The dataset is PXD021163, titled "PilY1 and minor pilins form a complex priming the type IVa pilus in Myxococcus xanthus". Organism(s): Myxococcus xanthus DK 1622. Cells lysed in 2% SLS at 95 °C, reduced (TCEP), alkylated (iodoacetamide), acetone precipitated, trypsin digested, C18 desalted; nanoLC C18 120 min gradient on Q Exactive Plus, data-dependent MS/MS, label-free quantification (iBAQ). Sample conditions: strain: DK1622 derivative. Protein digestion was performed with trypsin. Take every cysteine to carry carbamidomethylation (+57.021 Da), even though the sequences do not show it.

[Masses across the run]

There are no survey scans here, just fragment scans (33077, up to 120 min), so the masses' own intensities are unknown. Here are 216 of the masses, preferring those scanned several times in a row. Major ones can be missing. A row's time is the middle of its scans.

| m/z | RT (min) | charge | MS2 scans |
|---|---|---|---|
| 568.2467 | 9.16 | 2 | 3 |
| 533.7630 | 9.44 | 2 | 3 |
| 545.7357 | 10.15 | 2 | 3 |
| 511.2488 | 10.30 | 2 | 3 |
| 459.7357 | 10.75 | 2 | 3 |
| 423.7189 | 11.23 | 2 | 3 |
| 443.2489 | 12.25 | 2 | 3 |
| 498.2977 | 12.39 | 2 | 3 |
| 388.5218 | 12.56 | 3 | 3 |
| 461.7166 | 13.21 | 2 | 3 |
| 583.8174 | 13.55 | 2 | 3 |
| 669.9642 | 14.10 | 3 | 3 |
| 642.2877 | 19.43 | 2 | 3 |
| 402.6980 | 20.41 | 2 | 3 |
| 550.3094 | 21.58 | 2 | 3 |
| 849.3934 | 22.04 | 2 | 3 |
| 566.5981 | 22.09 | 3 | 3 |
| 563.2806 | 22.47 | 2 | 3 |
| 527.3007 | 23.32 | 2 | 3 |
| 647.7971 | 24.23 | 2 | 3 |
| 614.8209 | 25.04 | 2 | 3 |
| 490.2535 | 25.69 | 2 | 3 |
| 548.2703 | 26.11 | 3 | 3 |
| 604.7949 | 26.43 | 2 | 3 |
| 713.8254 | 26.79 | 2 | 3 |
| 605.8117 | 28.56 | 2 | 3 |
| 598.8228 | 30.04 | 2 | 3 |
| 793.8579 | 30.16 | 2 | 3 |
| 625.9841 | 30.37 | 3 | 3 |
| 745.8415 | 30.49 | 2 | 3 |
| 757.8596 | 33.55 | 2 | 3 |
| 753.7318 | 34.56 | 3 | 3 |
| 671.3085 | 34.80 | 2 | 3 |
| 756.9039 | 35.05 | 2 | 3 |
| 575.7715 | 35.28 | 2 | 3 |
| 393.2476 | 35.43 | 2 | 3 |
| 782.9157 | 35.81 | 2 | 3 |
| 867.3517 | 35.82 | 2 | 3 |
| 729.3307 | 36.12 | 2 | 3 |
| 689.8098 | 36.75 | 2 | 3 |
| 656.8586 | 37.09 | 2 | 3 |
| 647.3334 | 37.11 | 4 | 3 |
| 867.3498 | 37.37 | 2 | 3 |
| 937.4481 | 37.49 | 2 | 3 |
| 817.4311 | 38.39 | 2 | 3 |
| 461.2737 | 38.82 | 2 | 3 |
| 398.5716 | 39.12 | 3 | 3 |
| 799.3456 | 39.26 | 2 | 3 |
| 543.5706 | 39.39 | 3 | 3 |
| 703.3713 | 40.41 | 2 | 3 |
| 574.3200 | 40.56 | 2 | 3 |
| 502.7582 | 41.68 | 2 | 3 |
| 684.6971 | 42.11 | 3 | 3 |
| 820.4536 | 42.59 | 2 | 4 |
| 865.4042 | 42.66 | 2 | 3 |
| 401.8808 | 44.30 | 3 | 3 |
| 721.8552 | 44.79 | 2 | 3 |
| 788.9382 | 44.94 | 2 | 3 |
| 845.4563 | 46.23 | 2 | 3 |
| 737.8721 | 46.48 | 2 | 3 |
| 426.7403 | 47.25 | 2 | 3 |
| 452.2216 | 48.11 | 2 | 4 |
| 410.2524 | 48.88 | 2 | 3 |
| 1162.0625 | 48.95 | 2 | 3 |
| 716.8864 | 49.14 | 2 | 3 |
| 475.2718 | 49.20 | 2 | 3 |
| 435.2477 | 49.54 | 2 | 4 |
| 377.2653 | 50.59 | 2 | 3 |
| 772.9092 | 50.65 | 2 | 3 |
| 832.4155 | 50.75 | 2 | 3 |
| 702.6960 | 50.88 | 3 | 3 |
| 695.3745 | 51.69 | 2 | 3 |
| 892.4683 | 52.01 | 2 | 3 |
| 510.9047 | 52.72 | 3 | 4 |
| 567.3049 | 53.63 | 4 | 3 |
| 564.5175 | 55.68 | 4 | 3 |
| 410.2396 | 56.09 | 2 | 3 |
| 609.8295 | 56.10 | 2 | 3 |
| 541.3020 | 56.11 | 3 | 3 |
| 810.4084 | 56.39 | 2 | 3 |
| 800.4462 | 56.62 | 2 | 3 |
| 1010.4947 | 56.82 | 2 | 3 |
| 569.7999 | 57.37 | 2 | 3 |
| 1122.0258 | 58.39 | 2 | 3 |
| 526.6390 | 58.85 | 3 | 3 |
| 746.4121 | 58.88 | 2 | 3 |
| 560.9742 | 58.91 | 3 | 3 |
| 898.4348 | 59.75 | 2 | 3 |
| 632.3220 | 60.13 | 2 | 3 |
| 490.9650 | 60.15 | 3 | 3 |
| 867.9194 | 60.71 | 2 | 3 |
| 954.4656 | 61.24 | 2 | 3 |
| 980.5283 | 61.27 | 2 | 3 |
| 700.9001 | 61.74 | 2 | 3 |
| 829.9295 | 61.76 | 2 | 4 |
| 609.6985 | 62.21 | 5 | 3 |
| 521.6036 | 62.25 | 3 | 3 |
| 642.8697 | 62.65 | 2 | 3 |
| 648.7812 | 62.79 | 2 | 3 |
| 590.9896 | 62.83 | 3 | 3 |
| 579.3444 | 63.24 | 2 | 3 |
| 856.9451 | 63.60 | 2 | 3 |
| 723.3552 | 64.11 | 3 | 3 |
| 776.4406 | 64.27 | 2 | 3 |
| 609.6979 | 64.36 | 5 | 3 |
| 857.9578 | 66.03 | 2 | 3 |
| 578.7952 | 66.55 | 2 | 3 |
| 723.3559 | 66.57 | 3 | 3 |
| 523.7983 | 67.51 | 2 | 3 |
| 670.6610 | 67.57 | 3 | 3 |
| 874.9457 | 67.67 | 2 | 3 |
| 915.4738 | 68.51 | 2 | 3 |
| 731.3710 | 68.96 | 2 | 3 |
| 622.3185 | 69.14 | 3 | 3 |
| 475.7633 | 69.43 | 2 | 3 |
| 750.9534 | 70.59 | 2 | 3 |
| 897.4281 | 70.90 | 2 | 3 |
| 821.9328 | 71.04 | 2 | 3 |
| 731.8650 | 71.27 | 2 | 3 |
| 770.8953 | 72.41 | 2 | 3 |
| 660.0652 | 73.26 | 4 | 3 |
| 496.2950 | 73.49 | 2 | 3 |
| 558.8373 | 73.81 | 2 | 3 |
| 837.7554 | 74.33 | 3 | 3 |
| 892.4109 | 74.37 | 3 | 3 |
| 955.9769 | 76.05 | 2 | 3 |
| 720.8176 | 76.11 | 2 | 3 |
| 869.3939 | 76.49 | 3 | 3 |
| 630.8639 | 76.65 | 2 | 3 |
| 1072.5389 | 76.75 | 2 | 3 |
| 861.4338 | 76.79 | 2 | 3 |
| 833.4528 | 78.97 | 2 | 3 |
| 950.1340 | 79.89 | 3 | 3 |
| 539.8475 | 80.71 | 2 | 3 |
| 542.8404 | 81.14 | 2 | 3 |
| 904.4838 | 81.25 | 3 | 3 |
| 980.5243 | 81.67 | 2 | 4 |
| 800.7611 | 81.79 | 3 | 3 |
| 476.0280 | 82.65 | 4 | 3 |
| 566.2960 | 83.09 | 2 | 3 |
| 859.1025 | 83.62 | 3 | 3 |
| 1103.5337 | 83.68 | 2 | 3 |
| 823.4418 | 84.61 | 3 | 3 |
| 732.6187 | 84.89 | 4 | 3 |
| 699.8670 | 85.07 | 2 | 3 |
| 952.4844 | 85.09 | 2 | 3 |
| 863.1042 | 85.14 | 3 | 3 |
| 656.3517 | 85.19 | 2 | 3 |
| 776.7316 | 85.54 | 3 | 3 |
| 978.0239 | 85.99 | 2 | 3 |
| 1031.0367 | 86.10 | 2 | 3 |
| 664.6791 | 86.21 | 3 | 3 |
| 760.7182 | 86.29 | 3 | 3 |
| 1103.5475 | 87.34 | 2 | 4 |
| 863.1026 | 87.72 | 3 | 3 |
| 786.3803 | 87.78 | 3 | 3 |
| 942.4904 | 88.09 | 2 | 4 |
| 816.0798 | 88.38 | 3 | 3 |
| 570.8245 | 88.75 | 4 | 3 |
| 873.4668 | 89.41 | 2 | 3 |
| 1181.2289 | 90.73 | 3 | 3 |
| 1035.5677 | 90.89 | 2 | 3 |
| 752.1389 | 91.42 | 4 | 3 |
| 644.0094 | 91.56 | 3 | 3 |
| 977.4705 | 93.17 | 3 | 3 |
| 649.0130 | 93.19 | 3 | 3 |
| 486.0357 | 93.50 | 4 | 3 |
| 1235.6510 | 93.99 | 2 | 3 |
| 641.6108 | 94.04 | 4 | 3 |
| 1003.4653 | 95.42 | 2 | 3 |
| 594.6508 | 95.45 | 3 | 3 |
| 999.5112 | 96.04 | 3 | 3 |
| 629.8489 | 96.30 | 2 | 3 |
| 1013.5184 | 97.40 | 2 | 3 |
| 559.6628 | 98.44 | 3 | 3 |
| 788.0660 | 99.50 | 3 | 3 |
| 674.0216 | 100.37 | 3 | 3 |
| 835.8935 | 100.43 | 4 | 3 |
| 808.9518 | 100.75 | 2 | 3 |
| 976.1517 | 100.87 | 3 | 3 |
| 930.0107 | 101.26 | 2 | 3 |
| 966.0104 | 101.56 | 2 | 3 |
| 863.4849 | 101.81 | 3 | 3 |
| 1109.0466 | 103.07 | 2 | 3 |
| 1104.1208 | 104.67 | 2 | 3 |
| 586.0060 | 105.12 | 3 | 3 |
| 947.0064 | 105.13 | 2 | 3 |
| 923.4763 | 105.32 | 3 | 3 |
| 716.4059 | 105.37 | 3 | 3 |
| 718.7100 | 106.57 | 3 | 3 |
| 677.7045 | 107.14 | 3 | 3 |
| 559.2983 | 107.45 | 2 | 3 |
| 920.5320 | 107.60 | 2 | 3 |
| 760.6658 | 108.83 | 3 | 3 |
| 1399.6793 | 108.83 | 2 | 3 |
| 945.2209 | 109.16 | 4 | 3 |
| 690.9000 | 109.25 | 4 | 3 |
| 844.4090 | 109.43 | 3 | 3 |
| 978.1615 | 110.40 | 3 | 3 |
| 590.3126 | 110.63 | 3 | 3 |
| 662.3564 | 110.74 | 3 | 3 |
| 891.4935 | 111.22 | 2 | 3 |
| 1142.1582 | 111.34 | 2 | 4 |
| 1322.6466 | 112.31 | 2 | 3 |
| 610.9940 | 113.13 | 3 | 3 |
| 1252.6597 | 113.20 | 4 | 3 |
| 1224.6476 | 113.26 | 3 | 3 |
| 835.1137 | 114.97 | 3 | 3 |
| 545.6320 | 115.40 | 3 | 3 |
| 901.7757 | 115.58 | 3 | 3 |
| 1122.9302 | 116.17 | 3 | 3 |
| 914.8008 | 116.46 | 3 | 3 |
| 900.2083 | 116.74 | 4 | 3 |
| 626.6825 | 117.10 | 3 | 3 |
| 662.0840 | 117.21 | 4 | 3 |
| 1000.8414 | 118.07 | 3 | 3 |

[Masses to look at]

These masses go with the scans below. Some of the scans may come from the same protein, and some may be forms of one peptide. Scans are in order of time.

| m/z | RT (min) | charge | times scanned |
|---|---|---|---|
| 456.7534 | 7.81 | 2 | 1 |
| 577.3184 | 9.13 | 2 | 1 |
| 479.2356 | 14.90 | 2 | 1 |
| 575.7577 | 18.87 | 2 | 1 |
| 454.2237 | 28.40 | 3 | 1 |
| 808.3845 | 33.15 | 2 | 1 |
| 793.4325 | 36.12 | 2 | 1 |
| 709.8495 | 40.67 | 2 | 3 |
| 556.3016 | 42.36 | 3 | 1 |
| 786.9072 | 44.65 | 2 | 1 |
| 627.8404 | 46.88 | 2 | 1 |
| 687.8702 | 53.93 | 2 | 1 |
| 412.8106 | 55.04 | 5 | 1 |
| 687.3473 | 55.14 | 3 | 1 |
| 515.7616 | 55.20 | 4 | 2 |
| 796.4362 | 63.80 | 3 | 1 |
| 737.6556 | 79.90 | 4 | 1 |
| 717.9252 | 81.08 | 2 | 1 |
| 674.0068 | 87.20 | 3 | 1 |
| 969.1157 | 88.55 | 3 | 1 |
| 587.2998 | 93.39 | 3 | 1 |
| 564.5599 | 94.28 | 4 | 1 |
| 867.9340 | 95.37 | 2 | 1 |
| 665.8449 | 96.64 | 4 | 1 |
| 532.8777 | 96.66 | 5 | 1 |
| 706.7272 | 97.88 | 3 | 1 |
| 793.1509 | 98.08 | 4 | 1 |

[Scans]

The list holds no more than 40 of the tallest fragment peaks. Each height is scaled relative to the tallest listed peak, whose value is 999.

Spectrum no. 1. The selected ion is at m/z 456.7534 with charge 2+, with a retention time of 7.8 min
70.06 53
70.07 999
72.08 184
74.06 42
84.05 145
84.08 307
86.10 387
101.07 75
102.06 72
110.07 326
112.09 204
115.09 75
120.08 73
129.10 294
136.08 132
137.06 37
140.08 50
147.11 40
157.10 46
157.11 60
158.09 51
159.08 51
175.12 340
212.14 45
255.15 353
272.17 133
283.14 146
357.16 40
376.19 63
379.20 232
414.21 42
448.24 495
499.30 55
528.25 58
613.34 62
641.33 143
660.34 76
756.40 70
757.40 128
Interpreted peaks:
175.12: y1
272.17: y2
499.30: y4
756.40: y6
414.21: b3
528.25: b4
641.33: b5
157.11: y1-H2O
158.09: y1-NH3
255.15: y2-NH3
613.34: a5
448.24: precursor-NH3^2+
70.07: P immonium
84.05: E-H2O immonium
86.10: L/I immonium
101.07: Q immonium
102.06: E immonium
112.09: R-NH3 immonium
Peptide: RQENLPR, almost certain

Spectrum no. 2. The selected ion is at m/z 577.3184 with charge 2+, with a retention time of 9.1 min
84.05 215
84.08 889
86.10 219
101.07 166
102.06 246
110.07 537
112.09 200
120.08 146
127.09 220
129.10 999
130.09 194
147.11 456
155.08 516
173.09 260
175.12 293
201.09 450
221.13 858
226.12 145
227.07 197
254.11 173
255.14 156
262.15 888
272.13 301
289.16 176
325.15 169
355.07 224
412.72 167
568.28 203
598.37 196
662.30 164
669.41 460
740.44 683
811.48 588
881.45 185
Interpreted peaks:
147.11: y1
598.37: y5
669.41: y6
740.44: y7
811.48: y8
201.09: b2
272.13: b3
129.10: y1-H2O
130.09: y1-NH3
254.11: b3-H2O
325.15: b4-H2O
102.06: a1
173.09: a2
84.05: E-H2O immonium
84.08: K-NH3 immonium
112.09: R-NH3 immonium
Peptide: EAAAAAATRPPK, almost certain

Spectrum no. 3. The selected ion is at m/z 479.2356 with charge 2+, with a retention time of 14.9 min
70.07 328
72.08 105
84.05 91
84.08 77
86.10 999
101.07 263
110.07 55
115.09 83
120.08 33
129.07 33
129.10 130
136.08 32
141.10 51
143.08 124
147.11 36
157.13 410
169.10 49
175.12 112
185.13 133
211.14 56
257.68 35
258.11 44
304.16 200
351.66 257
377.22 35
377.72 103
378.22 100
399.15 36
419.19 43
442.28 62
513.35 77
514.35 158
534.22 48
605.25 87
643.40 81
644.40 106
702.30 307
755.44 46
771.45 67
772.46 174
Interpreted peaks:
175.12: y1
304.16: y2
419.19: y3
534.22: y4
605.25: y5
702.30: y6
351.66: y6^2+
143.08: b2
115.09: a2
141.10: PA-CO internal
157.13: AL-CO internal
169.10: PA internal
185.13: AL internal
211.14: LP internal
399.15: PADD internal
70.07: P immonium
84.05: E-H2O immonium
86.10: L/I immonium
Peptide: AALPADDER, almost certain

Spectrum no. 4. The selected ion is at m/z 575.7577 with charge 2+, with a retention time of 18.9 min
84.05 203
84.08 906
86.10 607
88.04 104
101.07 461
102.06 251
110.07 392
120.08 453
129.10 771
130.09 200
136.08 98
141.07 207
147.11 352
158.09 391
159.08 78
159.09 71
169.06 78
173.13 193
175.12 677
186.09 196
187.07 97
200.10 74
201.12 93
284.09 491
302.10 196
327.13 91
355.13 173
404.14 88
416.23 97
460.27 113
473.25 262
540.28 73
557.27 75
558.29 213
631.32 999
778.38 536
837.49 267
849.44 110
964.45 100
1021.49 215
Interpreted peaks:
175.12: y1
416.23: y4
473.25: y5
631.32: y7
778.38: y8
849.44: y9
964.45: y10
1021.49: y11
187.07: b2
302.10: b3
158.09: y1-NH3
557.27: y6-NH3
169.06: b2-H2O
284.09: b3-H2O
355.13: b4-H2O
102.06: a1
159.08: a2
84.05: E-H2O immonium
88.04: D immonium
120.08: F immonium
Peptide: EGDAFGTGPGSR, almost certain

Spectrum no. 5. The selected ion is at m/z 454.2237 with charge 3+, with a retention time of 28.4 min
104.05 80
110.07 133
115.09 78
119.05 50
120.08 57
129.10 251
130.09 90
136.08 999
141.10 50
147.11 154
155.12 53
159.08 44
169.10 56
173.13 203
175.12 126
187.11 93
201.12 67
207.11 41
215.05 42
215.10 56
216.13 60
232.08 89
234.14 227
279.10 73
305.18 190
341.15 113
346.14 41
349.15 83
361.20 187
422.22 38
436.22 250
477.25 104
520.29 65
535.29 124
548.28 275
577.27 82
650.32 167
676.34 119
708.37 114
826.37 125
Interpreted peaks:
147.11: y1
234.14: y2
305.18: y3
436.22: y4
535.29: y5
650.32: y6
477.25: b5
548.28: b6
826.37: b8
129.10: y1-H2O
130.09: y1-NH3
216.13: y2-H2O
520.29: a6
159.08: AS internal
187.11: DV-CO internal
215.10: DV internal
279.10: YD internal
346.14: DVM internal
349.15: AYGG internal
104.05: M immonium
136.08: Y immonium
Peptide: KAYGGAYDVMASK, almost certain

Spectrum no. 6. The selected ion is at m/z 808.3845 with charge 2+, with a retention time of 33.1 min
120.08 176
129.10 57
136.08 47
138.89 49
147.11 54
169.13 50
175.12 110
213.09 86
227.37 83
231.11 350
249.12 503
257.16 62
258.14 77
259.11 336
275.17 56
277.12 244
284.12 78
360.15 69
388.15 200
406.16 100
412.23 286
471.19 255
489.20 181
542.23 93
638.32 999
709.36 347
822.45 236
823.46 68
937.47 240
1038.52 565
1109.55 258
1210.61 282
Interpreted peaks:
147.11: y1
275.17: y2
412.23: y3
638.32: y5
709.36: y6
822.45: y7
937.47: y8
1038.52: y9
1109.55: y10
1210.61: y11
277.12: b2
406.16: b3
129.10: y1-H2O
257.16: y2-H2O
258.14: y2-NH3
259.11: b2-H2O
388.15: b3-H2O
489.20: b4-H2O
249.12: a2
120.08: F immonium
Peptide: EFETATDLAPEHQK, almost certain

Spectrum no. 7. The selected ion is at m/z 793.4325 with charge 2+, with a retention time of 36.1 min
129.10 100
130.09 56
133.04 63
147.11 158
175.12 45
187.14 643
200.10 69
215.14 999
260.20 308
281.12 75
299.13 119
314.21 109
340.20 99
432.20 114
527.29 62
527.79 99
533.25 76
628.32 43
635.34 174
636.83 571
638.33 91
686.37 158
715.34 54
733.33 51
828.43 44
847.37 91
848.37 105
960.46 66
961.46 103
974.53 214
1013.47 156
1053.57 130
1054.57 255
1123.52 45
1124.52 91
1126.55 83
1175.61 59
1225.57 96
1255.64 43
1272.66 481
Interpreted peaks:
147.11: y1
260.20: y2
635.34: y5
974.53: y8
1175.61: y10
1272.66: y11
636.83: y11^2+
686.37: y12^2+
215.14: b2
314.21: b3
129.10: y1-H2O
130.09: y1-NH3
1255.64: y11-NH3
628.32: y11-NH3^2+
187.14: a2
281.12: PSN-H2O internal
299.13: PSN internal
340.20: PNK internal
638.33: PSNPNK internal
715.34: PNKPYD internal
Peptide: TIVPSNPNKPYDIK, almost certain
Further peaks fit a co-eluting peptide: GAACTYLNAETPCR/2 at m/z 792.35, with y1 175.12, b3 200.10, y3 432.20, y4 533.25, y6 733.33, y7 847.37, y8 960.46, y9 1123.52

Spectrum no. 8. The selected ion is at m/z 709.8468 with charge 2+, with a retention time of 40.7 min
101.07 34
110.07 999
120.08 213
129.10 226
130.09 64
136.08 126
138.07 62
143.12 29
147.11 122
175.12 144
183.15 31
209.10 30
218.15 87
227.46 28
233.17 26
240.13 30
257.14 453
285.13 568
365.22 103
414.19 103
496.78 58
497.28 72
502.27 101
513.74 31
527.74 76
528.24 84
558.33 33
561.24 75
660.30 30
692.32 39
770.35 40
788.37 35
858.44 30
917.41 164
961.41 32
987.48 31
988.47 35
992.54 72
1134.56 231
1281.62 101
Interpreted peaks:
147.11: y1
218.15: y2
365.22: y3
502.27: y4
858.44: y7
987.48: y8
1134.56: y9
1281.62: y10
285.13: b2
561.24: b4
660.30: b5
788.37: b6
917.41: b7
527.74: b8^2+
129.10: y1-H2O
130.09: y1-NH3
414.19: b3-H2O
770.35: b6-H2O
257.14: a2
101.07: Q immonium
110.07: H immonium
120.08: F immonium
528.24: b8^2+ isotope
Peptide: HFFEVQEHFAK, almost certain

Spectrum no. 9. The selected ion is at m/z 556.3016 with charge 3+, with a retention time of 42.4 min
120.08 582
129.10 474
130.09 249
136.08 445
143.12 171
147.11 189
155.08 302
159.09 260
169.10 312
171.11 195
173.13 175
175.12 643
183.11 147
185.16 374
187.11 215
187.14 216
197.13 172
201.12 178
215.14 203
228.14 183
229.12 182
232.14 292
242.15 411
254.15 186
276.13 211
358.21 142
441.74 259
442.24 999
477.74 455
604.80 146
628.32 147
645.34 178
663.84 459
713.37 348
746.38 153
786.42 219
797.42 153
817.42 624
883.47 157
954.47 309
Interpreted peaks:
175.12: y1
817.42: y8
954.47: y9
477.74: y9^2+
628.32: y12^2+
663.84: y13^2+
713.37: y14^2+
242.15: b3
Peptide: AGIVATSLHGELSQGAR, highly likely

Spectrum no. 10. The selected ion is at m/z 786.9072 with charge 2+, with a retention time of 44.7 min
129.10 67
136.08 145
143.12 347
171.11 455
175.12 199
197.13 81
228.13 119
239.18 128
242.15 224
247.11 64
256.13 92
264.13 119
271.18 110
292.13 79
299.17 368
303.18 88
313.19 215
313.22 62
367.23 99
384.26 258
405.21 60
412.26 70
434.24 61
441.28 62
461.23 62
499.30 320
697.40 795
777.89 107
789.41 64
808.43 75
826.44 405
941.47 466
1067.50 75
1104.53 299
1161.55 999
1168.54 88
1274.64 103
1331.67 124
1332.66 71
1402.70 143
Interpreted peaks:
175.12: y1
303.18: y2
499.30: y4
697.40: y6
826.44: y7
941.47: y8
1104.53: y9
1161.55: y10
1274.64: y11
1402.70: y13
171.11: b2
242.15: b3
299.17: b4
412.26: b5
808.43: y7-H2O
405.21: y7-NH3^2+
143.12: a2
271.18: a4
384.26: a5
197.13: PV internal
228.13: VQ internal
136.08: Y immonium
Peptide: AVAGLGYDEPTPVQR, almost certain

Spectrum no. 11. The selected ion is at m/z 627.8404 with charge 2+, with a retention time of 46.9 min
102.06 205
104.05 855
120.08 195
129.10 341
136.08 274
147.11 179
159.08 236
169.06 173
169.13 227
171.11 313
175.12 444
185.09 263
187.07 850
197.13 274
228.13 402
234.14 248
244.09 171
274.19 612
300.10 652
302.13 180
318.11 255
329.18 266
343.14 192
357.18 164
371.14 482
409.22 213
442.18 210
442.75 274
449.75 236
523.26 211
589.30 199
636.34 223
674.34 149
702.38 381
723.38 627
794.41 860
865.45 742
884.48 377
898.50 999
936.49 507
Interpreted peaks:
175.12: y1
274.19: y2
589.30: y5
702.38: y6
898.50: y8
449.75: y8^2+
171.11: b2
228.13: b3
357.18: b4
329.18: a4
244.09: GGE internal
102.06: E immonium
Peptide: LGGEPVLEADVR, almost certain
Further peaks fit a co-eluting peptide: EGMAAASINFSR/2 at m/z 627.30, with b2 187.07, b3 318.11, y3 409.22, y4 523.26, y5 636.34, y6 723.38, y7 794.41, y8 865.45, y9 936.49

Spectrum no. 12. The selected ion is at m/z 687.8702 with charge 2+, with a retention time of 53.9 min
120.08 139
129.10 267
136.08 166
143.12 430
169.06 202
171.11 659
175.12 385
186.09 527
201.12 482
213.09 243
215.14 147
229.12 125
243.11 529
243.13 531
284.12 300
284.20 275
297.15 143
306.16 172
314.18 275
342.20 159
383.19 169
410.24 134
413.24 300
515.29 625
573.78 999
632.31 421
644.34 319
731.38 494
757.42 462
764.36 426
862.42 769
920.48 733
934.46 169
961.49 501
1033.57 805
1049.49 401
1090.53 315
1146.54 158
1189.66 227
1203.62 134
Interpreted peaks:
175.12: y1
515.29: y5
644.34: y6
757.42: y7
920.48: y8
1033.57: y9
1189.66: y11
186.09: b2
243.11: b3
169.06: b2-NH3
136.08: Y immonium
Peptide: GQGVLYLEPAATR, almost certain

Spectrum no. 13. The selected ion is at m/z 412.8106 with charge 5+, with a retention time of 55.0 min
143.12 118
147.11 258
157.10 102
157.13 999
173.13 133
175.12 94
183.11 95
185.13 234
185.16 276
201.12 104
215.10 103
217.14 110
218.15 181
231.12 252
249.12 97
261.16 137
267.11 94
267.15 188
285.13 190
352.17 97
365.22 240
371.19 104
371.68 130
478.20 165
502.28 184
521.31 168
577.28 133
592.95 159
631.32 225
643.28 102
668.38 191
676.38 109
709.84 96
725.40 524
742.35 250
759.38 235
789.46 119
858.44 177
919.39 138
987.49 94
Compared with scan 8, the neutral mass is about 641.34 Da heavier. Shared peaks include scan 8's y1, y2, y3, y4, y7 and y8.
Interpreted peaks:
147.11: y1
218.15: y2
365.22: y3
183.11: y3^2+
502.28: y4
631.32: y5
759.38: y6
858.44: y7
987.49: y8
709.84: y11^2+
592.95: y14^3+
185.13: b2
201.12: y2-NH3
742.35: y6-NH3
371.19: y6-H2O^2+
371.68: y6-NH3^2+
157.13: a2
215.10: VD internal
267.11: EH internal
285.13: HF internal
Peptide: AIVDDKHFFEVQEHFAK, almost certain

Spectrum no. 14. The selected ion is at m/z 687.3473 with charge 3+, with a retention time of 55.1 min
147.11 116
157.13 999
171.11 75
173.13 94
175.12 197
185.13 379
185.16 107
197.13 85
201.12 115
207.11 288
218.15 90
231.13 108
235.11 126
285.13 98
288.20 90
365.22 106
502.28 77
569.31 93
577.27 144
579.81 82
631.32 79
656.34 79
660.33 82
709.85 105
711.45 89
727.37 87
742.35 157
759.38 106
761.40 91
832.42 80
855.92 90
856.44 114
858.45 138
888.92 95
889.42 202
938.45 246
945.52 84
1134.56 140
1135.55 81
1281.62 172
Same neutral mass as scan 13, in a different charge state and at about the same time. The peaks in common include scan 13's y1, y2, y3, y4, y5, y6, y7 and y11^2+.
Interpreted peaks:
147.11: y1
218.15: y2
365.22: y3
502.28: y4
631.32: y5
759.38: y6
858.45: y7
1134.56: y9
1281.62: y10
709.85: y11^2+
888.92: y14^2+
938.45: y15^2+
185.13: b2
201.12: y2-NH3
742.35: y6-NH3
761.40: b7-H2O
157.13: a2
285.13: HF internal
889.42: y14^2+ isotope
Peptide: AIVDDKHFFEVQEHFAK, almost certain

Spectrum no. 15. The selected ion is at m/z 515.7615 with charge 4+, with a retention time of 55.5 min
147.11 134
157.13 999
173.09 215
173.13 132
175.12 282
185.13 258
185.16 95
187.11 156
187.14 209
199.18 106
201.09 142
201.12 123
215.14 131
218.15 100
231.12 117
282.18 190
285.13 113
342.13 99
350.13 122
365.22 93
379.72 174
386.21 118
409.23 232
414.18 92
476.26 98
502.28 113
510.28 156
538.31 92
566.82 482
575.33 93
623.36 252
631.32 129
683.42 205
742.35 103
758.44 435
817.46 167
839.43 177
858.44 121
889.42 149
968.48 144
Same neutral mass as scan 13, in a different charge state and at about the same time. Shared peaks include scan 13's b2, y1, y2, y3, y4, y5 and y7.
Interpreted peaks:
147.11: y1
218.15: y2
365.22: y3
502.28: y4
631.32: y5
858.44: y7
185.13: b2
201.12: y2-NH3
742.35: y6-NH3
157.13: a2
414.18: EHF internal
Peptide: AIVDDKHFFEVQEHFAK, highly likely

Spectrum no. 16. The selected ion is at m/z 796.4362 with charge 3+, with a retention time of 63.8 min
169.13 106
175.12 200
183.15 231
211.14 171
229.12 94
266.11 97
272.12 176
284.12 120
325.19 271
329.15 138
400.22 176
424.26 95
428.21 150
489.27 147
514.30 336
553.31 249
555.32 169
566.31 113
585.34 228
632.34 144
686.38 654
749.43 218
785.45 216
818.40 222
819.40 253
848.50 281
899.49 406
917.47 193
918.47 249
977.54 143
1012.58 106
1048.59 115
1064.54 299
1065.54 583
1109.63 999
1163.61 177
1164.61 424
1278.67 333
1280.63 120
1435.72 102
Interpreted peaks:
175.12: y1
514.30: y4
585.34: y5
686.38: y6
785.45: y7
899.49: y8
1012.58: y9
1109.63: y10
555.32: y10^2+
553.31: b5
749.43: b7
848.50: b8
977.54: b9
489.27: b9^2+
1048.59: b10
1278.67: b12
400.22: y3-NH3
566.31: b11-H2O^2+
183.15: PL-CO internal
211.14: PL internal
229.12: VE internal
325.19: QPV internal
424.26: QPVV internal
Peptide: KPQAQPVVEATEPLNVTAPLER, almost certain
Further peaks fit a co-eluting peptide: GVDGVVFVADSQIER/2 at m/z 795.91, with b3 272.12, b4 329.15, b5 428.21, y5 632.34, y7 818.40, y8 917.47, y9 1064.54, y10 1163.61

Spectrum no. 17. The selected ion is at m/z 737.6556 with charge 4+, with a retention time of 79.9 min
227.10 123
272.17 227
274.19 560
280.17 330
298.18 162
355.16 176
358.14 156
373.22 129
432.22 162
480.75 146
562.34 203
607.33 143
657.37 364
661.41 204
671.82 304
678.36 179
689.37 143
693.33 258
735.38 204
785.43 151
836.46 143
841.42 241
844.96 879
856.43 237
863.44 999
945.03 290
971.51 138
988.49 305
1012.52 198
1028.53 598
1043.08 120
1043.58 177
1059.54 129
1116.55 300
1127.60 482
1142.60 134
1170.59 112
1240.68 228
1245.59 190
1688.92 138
Interpreted peaks:
272.17: y2
373.22: y3
657.37: y6
785.43: y7
971.51: y8
1028.53: y9
1127.60: y10
1240.68: y11
689.37: y12^2+
1688.92: y15
844.96: y15^2+
945.03: y17^2+
1043.08: y19^2+
735.38: b7
863.44: b8
432.22: b8^2+
480.75: b9^2+
836.46: y15-NH3^2+
1142.60: b11-H2O
280.17: PVT-H2O internal
298.18: PVT internal
355.16: EQP internal
562.34: PLTHL internal
661.41: PLTHLV internal
1043.58: y19^2+ isotope
Peptide: AVAVHQEQPVTVPLTHLVGWQGNLTPR, almost certain

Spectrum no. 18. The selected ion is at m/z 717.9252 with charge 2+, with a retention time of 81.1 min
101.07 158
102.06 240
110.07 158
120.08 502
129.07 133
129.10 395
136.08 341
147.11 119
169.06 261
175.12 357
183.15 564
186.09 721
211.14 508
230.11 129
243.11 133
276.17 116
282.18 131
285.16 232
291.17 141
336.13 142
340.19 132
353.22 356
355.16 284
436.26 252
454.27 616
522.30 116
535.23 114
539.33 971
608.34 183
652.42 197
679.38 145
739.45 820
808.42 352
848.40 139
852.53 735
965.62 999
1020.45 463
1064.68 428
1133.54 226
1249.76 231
Interpreted peaks:
175.12: y1
539.33: y5
652.42: y6
739.45: y7
852.53: y8
965.62: y9
1064.68: y10
1249.76: y12
186.09: b2
243.11: b3
522.30: y5-NH3
169.06: b2-NH3
679.38: b7-NH3
183.15: LP-CO internal
211.14: LP internal
285.16: GQV internal
101.07: Q immonium
Peptide: GQGQVLLSLPGPLR, almost certain

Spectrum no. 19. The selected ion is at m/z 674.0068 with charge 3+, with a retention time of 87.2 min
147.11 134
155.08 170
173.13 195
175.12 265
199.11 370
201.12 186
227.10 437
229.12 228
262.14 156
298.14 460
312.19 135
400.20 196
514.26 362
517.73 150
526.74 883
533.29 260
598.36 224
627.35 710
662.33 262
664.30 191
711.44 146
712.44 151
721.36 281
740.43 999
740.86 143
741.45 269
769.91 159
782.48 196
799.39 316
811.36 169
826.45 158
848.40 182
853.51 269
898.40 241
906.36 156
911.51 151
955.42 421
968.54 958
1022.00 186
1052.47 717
Interpreted peaks:
147.11: y1
262.14: y2
664.30: y5
811.36: y6
898.40: y7
955.42: y8
1052.47: y9
526.74: y9^2+
514.26: b4
627.35: b5
740.43: b6
853.51: b7
968.54: b8
517.73: y9-H2O^2+
155.08: PG internal
201.12: ID-CO internal
229.12: ID internal
Peptide: ERIDLLLDPGSFCELDK, almost certain
Further peaks fit a co-eluting peptide: ASKPTLLAPEALQSFLSQHTEWKHEGGMIR/5 at m/z 673.35, with y1 175.12, y5 533.29, b6 598.36, y6 662.33, b7 711.44, b8 782.48, y7 799.39

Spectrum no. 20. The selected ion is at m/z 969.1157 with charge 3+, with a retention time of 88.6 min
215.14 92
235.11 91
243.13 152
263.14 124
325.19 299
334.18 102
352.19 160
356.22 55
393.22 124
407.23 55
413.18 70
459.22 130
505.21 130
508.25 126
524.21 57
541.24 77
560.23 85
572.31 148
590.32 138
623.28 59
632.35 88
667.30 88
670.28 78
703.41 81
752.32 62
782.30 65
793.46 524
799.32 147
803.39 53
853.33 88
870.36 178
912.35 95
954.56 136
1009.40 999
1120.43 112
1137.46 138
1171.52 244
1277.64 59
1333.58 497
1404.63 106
Interpreted peaks:
393.22: y3
508.25: y4
623.28: y5
752.32: y6
912.35: y7
1009.40: y8
505.21: y8^2+
1137.46: y9
1333.58: y11
667.30: y11^2+
1404.63: y12
243.13: b2
356.22: b3
590.32: b5
703.41: b6
1120.43: y9-NH3
560.23: y9-H2O^2+
572.31: b5-H2O
215.14: a2
235.11: SF internal
325.19: PVQ internal
413.18: PSNN internal
541.24: PSNNQ internal
670.28: PSNNQE internal
Peptide: ELLSFLPSNNQEEAPVQPCEDDAFR, almost certain

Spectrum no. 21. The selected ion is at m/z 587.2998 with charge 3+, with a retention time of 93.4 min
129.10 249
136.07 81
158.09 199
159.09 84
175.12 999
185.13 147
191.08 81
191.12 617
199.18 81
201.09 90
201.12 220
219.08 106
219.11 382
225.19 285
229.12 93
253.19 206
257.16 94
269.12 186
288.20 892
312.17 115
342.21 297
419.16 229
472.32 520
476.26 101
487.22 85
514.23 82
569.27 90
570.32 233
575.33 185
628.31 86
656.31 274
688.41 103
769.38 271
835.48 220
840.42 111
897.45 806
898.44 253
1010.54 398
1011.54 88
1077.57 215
Interpreted peaks:
175.12: y1
312.17: y2
569.27: y4
656.31: y5
769.38: y6
840.42: y7
897.45: y8
1010.54: y9
219.11: b2
158.09: y1-NH3
191.12: a2
185.13: AL internal
191.08: SM-CO internal
201.09: EA internal
201.12: LS internal
219.08: SM internal
419.16: ASME internal
Peptide: FASMEALLGALSQEHR, almost certain

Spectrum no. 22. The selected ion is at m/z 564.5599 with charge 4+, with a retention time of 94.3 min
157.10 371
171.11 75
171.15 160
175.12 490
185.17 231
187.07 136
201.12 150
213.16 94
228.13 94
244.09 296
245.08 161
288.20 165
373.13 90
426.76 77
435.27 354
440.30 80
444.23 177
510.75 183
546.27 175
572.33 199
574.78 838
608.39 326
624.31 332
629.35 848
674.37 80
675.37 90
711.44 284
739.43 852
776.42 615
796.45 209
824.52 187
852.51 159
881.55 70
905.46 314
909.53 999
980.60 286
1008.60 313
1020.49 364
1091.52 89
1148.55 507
Interpreted peaks:
175.12: y1
288.20: y2
435.27: y3
572.33: y4
629.35: y5
776.42: y6
905.46: y7
1020.49: y8
510.75: y8^2+
1091.52: y9
546.27: y9^2+
1148.55: y10
574.78: y10^2+
624.31: y11^2+
171.11: b2
440.30: b4
608.39: b6
739.43: b7
852.51: b8
426.76: b8^2+
909.53: b9
1008.60: b10
444.23: y7-H2O^2+
711.44: a7
824.52: a8
881.55: a9
980.60: a10
157.10: GV internal
187.07: AD internal
228.13: VGA internal
244.09: GAD internal
245.08: DE internal
373.13: GADE internal
Peptide: LGLRPAMLGVVGADEFGHFLR, almost certain

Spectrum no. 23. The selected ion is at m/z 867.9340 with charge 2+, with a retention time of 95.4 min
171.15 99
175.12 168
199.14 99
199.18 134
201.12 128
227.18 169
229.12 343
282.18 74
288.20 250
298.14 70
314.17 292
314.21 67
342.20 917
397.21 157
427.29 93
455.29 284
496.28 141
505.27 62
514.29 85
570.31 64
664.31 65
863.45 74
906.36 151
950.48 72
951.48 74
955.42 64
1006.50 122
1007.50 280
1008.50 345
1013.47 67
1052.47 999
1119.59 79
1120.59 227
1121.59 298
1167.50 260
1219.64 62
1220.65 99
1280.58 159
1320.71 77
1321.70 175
Compared with scan 19, this peptide measures about 285.15 Da lighter. Recurring here: scan 19's y8 and y9. Shifted by that mass: that scan's b4 to 229.12 (b2 here), b5 to 342.20 (b3 here), b6 to 455.29 (b4 here).
Interpreted peaks:
955.42: y8
1052.47: y9
1167.50: y10
1280.58: y11
229.12: b2
342.20: b3
455.29: b4
201.12: a2
314.21: a3
427.29: a4
199.18: LL-CO internal
227.18: LL internal
Peptide: IDLLLDPGSFCELDK, almost certain

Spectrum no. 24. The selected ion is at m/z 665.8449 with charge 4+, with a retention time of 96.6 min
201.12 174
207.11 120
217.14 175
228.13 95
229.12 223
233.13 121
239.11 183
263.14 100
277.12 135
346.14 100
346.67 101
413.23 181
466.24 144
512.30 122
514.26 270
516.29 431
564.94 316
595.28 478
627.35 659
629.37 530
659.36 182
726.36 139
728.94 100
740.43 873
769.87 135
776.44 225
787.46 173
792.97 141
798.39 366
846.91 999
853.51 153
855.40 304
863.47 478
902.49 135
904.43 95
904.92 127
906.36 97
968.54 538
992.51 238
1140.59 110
Relative to scan 19, this peptide measures about 640.35 Da heavier. The peaks in common include scan 19's b4, b5, b6, b7 and b8. Moved by the same mass, divided by the ion's charge: that scan's y1 to 787.46 (y6 here), y2 to 902.49 (y7 here), y9^2+ to 846.91 (y14^2+ here).
Interpreted peaks:
413.23: y3
512.30: y4
659.36: y5
787.46: y6
902.49: y7
726.36: y11^2+
769.87: y12^2+
798.39: y13^2+
846.91: y14^2+
564.94: y14^3+
904.43: y15^2+
514.26: b4
627.35: b5
740.43: b6
853.51: b7
968.54: b8
201.12: VT internal
229.12: ID internal
904.92: y15^2+ isotope
Peptide: ERIDLLLDPGSFCELDKFVTHR, almost certain
Further peaks fit a co-eluting peptide: THNLEPYFESFINNLR/3 at m/z 665.33, with b2 239.11, b4 466.24, y4 516.29, b5 595.28, y5 629.37, y6 776.44, b7 855.40, y7 863.47, y8 992.51

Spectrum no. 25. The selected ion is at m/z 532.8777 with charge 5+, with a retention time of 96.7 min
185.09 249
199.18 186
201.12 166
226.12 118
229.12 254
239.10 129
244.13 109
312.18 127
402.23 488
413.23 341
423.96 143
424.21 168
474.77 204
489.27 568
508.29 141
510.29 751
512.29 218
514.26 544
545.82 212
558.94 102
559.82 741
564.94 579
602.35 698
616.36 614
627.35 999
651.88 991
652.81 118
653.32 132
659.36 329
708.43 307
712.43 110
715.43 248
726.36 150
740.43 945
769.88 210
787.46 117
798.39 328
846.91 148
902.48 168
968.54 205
Same neutral mass as scan 24, in a different charge state and at about the same time. Shared peaks include that scan's y5, y6, y7, y11^2+, y12^2+, y13^2+, y14^2+ and y14^3+.
Interpreted peaks:
312.18: y2
413.23: y3
512.29: y4
659.36: y5
787.46: y6
902.48: y7
508.29: y8^2+
726.36: y11^2+
769.88: y12^2+
798.39: y13^2+
846.91: y14^2+
564.94: y14^3+
514.26: b4
627.35: b5
740.43: b6
968.54: b8
712.43: a6
201.12: VT internal
229.12: ID internal
244.13: DK internal
Peptide: ERIDLLLDPGSFCELDKFVTHR, almost certain
Further peaks fit a co-eluting peptide: LRELGLHEAVLALLLSPSAK/4 at m/z 533.32, with y4 402.23, y5 489.27, y6 602.35, y7 715.43

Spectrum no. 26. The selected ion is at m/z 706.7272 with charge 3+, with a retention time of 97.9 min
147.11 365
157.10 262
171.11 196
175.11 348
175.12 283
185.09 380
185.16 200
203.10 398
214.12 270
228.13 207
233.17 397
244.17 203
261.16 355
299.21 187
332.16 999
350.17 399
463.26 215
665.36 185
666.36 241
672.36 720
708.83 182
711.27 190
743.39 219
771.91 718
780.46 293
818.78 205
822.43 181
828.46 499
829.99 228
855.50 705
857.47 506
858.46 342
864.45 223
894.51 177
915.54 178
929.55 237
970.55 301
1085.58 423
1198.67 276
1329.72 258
Interpreted peaks:
147.11: y1
672.36: y6
857.47: y8
970.55: y9
1085.58: y10
1198.67: y11
1329.72: y12
665.36: y12^2+
771.91: y15^2+
828.46: y16^2+
203.10: b2
350.17: b3
463.26: b4
299.21: y3-H2O
185.09: b2-H2O
332.16: b3-H2O
175.11: a2
157.10: GV internal
171.11: LG internal
214.12: GGV internal
228.13: LGG internal
233.17: FL-CO internal
261.16: FL internal
Peptide: TTFLLGGVMLDLGKPEEAVK, highly likely

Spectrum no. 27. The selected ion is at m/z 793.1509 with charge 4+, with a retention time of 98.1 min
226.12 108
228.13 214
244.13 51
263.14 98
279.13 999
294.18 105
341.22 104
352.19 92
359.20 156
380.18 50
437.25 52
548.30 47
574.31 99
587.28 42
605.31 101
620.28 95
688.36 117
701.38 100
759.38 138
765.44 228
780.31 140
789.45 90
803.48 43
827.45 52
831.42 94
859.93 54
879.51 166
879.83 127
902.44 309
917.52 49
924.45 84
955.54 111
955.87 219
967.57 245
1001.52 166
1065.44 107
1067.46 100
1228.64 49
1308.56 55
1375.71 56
Interpreted peaks:
437.25: y3
574.31: y4
831.42: y6
902.44: y7
1001.52: y8
1228.64: y10
1375.71: y11
688.36: y11^2+
859.93: y14^2+
924.45: y15^2+
244.13: b2
548.30: b11^2+
605.31: b12^2+
226.12: b2-H2O
Peptide: DKVHAITTTGANLEEDVFNLVAQEHYVR, highly likely

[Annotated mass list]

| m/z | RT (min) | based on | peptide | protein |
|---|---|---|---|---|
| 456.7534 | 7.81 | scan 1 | RQENLPR | pccB |
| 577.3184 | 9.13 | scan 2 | EAAAAAATRPPK | rhlE |
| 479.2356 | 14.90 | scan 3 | AALPADDER | Serine/threonine kinase family protein (Q1DG23) |
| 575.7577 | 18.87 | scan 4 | EGDAFGTGPGSR | Serine/threonine kinase family protein (Q1DG23) |
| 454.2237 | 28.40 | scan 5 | KAYGGAYDVMASK | pccB |
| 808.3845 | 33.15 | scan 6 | EFETATDLAPEHQK | TPR domain protein (Q1D3I0) |
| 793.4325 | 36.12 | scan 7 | TIVPSNPNKPYDIK | pccB |
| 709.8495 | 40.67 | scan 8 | HFFEVQEHFAK | pccB |
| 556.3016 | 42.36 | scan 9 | AGIVATSLHGELSQGAR | rhlE |
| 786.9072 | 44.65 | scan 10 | AVAGLGYDEPTPVQR | rhlE |
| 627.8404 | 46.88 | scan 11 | LGGEPVLEADVR | Serine/threonine kinase family protein (Q1DG23) |
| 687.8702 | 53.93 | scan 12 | GQGVLYLEPAATR | TPR domain protein (Q1D3I0) |
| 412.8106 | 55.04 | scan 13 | AIVDDKHFFEVQEHFAK | pccB |
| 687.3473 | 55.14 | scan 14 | AIVDDKHFFEVQEHFAK | pccB |
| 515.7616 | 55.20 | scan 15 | AIVDDKHFFEVQEHFAK | pccB |
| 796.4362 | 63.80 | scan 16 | KPQAQPVVEATEPLNVTAPLER | Serine/threonine kinase family protein (Q1DG23) |
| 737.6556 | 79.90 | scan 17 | AVAVHQEQPVTVPLTHLVGWQGNLTPR | TPR domain protein (Q1D3I0) |
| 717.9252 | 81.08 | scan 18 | GQGQVLLSLPGPLR | TPR domain protein (Q1D3I0) |
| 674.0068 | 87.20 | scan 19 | ERIDLLLDPGSFCELDK | pccB |
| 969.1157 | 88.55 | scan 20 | ELLSFLPSNNQEEAPVQPCEDDAFR | pccB |
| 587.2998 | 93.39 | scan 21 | FASMEALLGALSQEHR | Serine/threonine kinase family protein (Q1DG23) |
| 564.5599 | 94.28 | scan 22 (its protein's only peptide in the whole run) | LGLRPAMLGVVGADEFGHFLR | cscK (rests on one peptide) |
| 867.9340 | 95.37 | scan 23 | IDLLLDPGSFCELDK | pccB |
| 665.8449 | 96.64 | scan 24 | ERIDLLLDPGSFCELDKFVTHR | pccB |
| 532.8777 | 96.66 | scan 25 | ERIDLLLDPGSFCELDKFVTHR | pccB |
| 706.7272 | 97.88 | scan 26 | TTFLLGGVMLDLGKPEEAVK | Serine/threonine kinase family protein (Q1DG23) |
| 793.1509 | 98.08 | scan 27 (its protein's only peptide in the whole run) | DKVHAITTTGANLEEDVFNLVAQEHYVR | Deoxyhypusine synthase family protein (Q1DAG0) (rests on one peptide) |

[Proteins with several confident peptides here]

- Scans 1, 5, 7, 8, 13, 14, 15, 19, 20, 23, 24 and 25: 9 peptides of Propionyl-CoA carboxylase beta chain (pccB, Q1DDA0). These scans cover residues 43-64, 246-270, 277-290, 295-311, 406-418 and 507-513 of its 520 residues.
- Scans 2, 9 and 10: 3 peptides of ATP-dependent RNA helicase RhlE (rhlE, Q1D1U1). These scans cover residues 15-29, 269-285 and 409-420 of its 423 residues.
- Scans 3, 4, 11, 16, 21 and 26: 6 peptides of Serine/threonine kinase family protein (MXAN_0117, Q1DG23). These scans cover residues 24-35, 283-304, 345-360, 646-657, 698-717 and 812-820 of its 924 residues.
- Scans 6, 12, 17 and 18: 4 peptides of TPR domain protein (MXAN_4627, Q1D3I0). These scans cover residues 108-121, 366-378 and 426-466 of its 498 residues.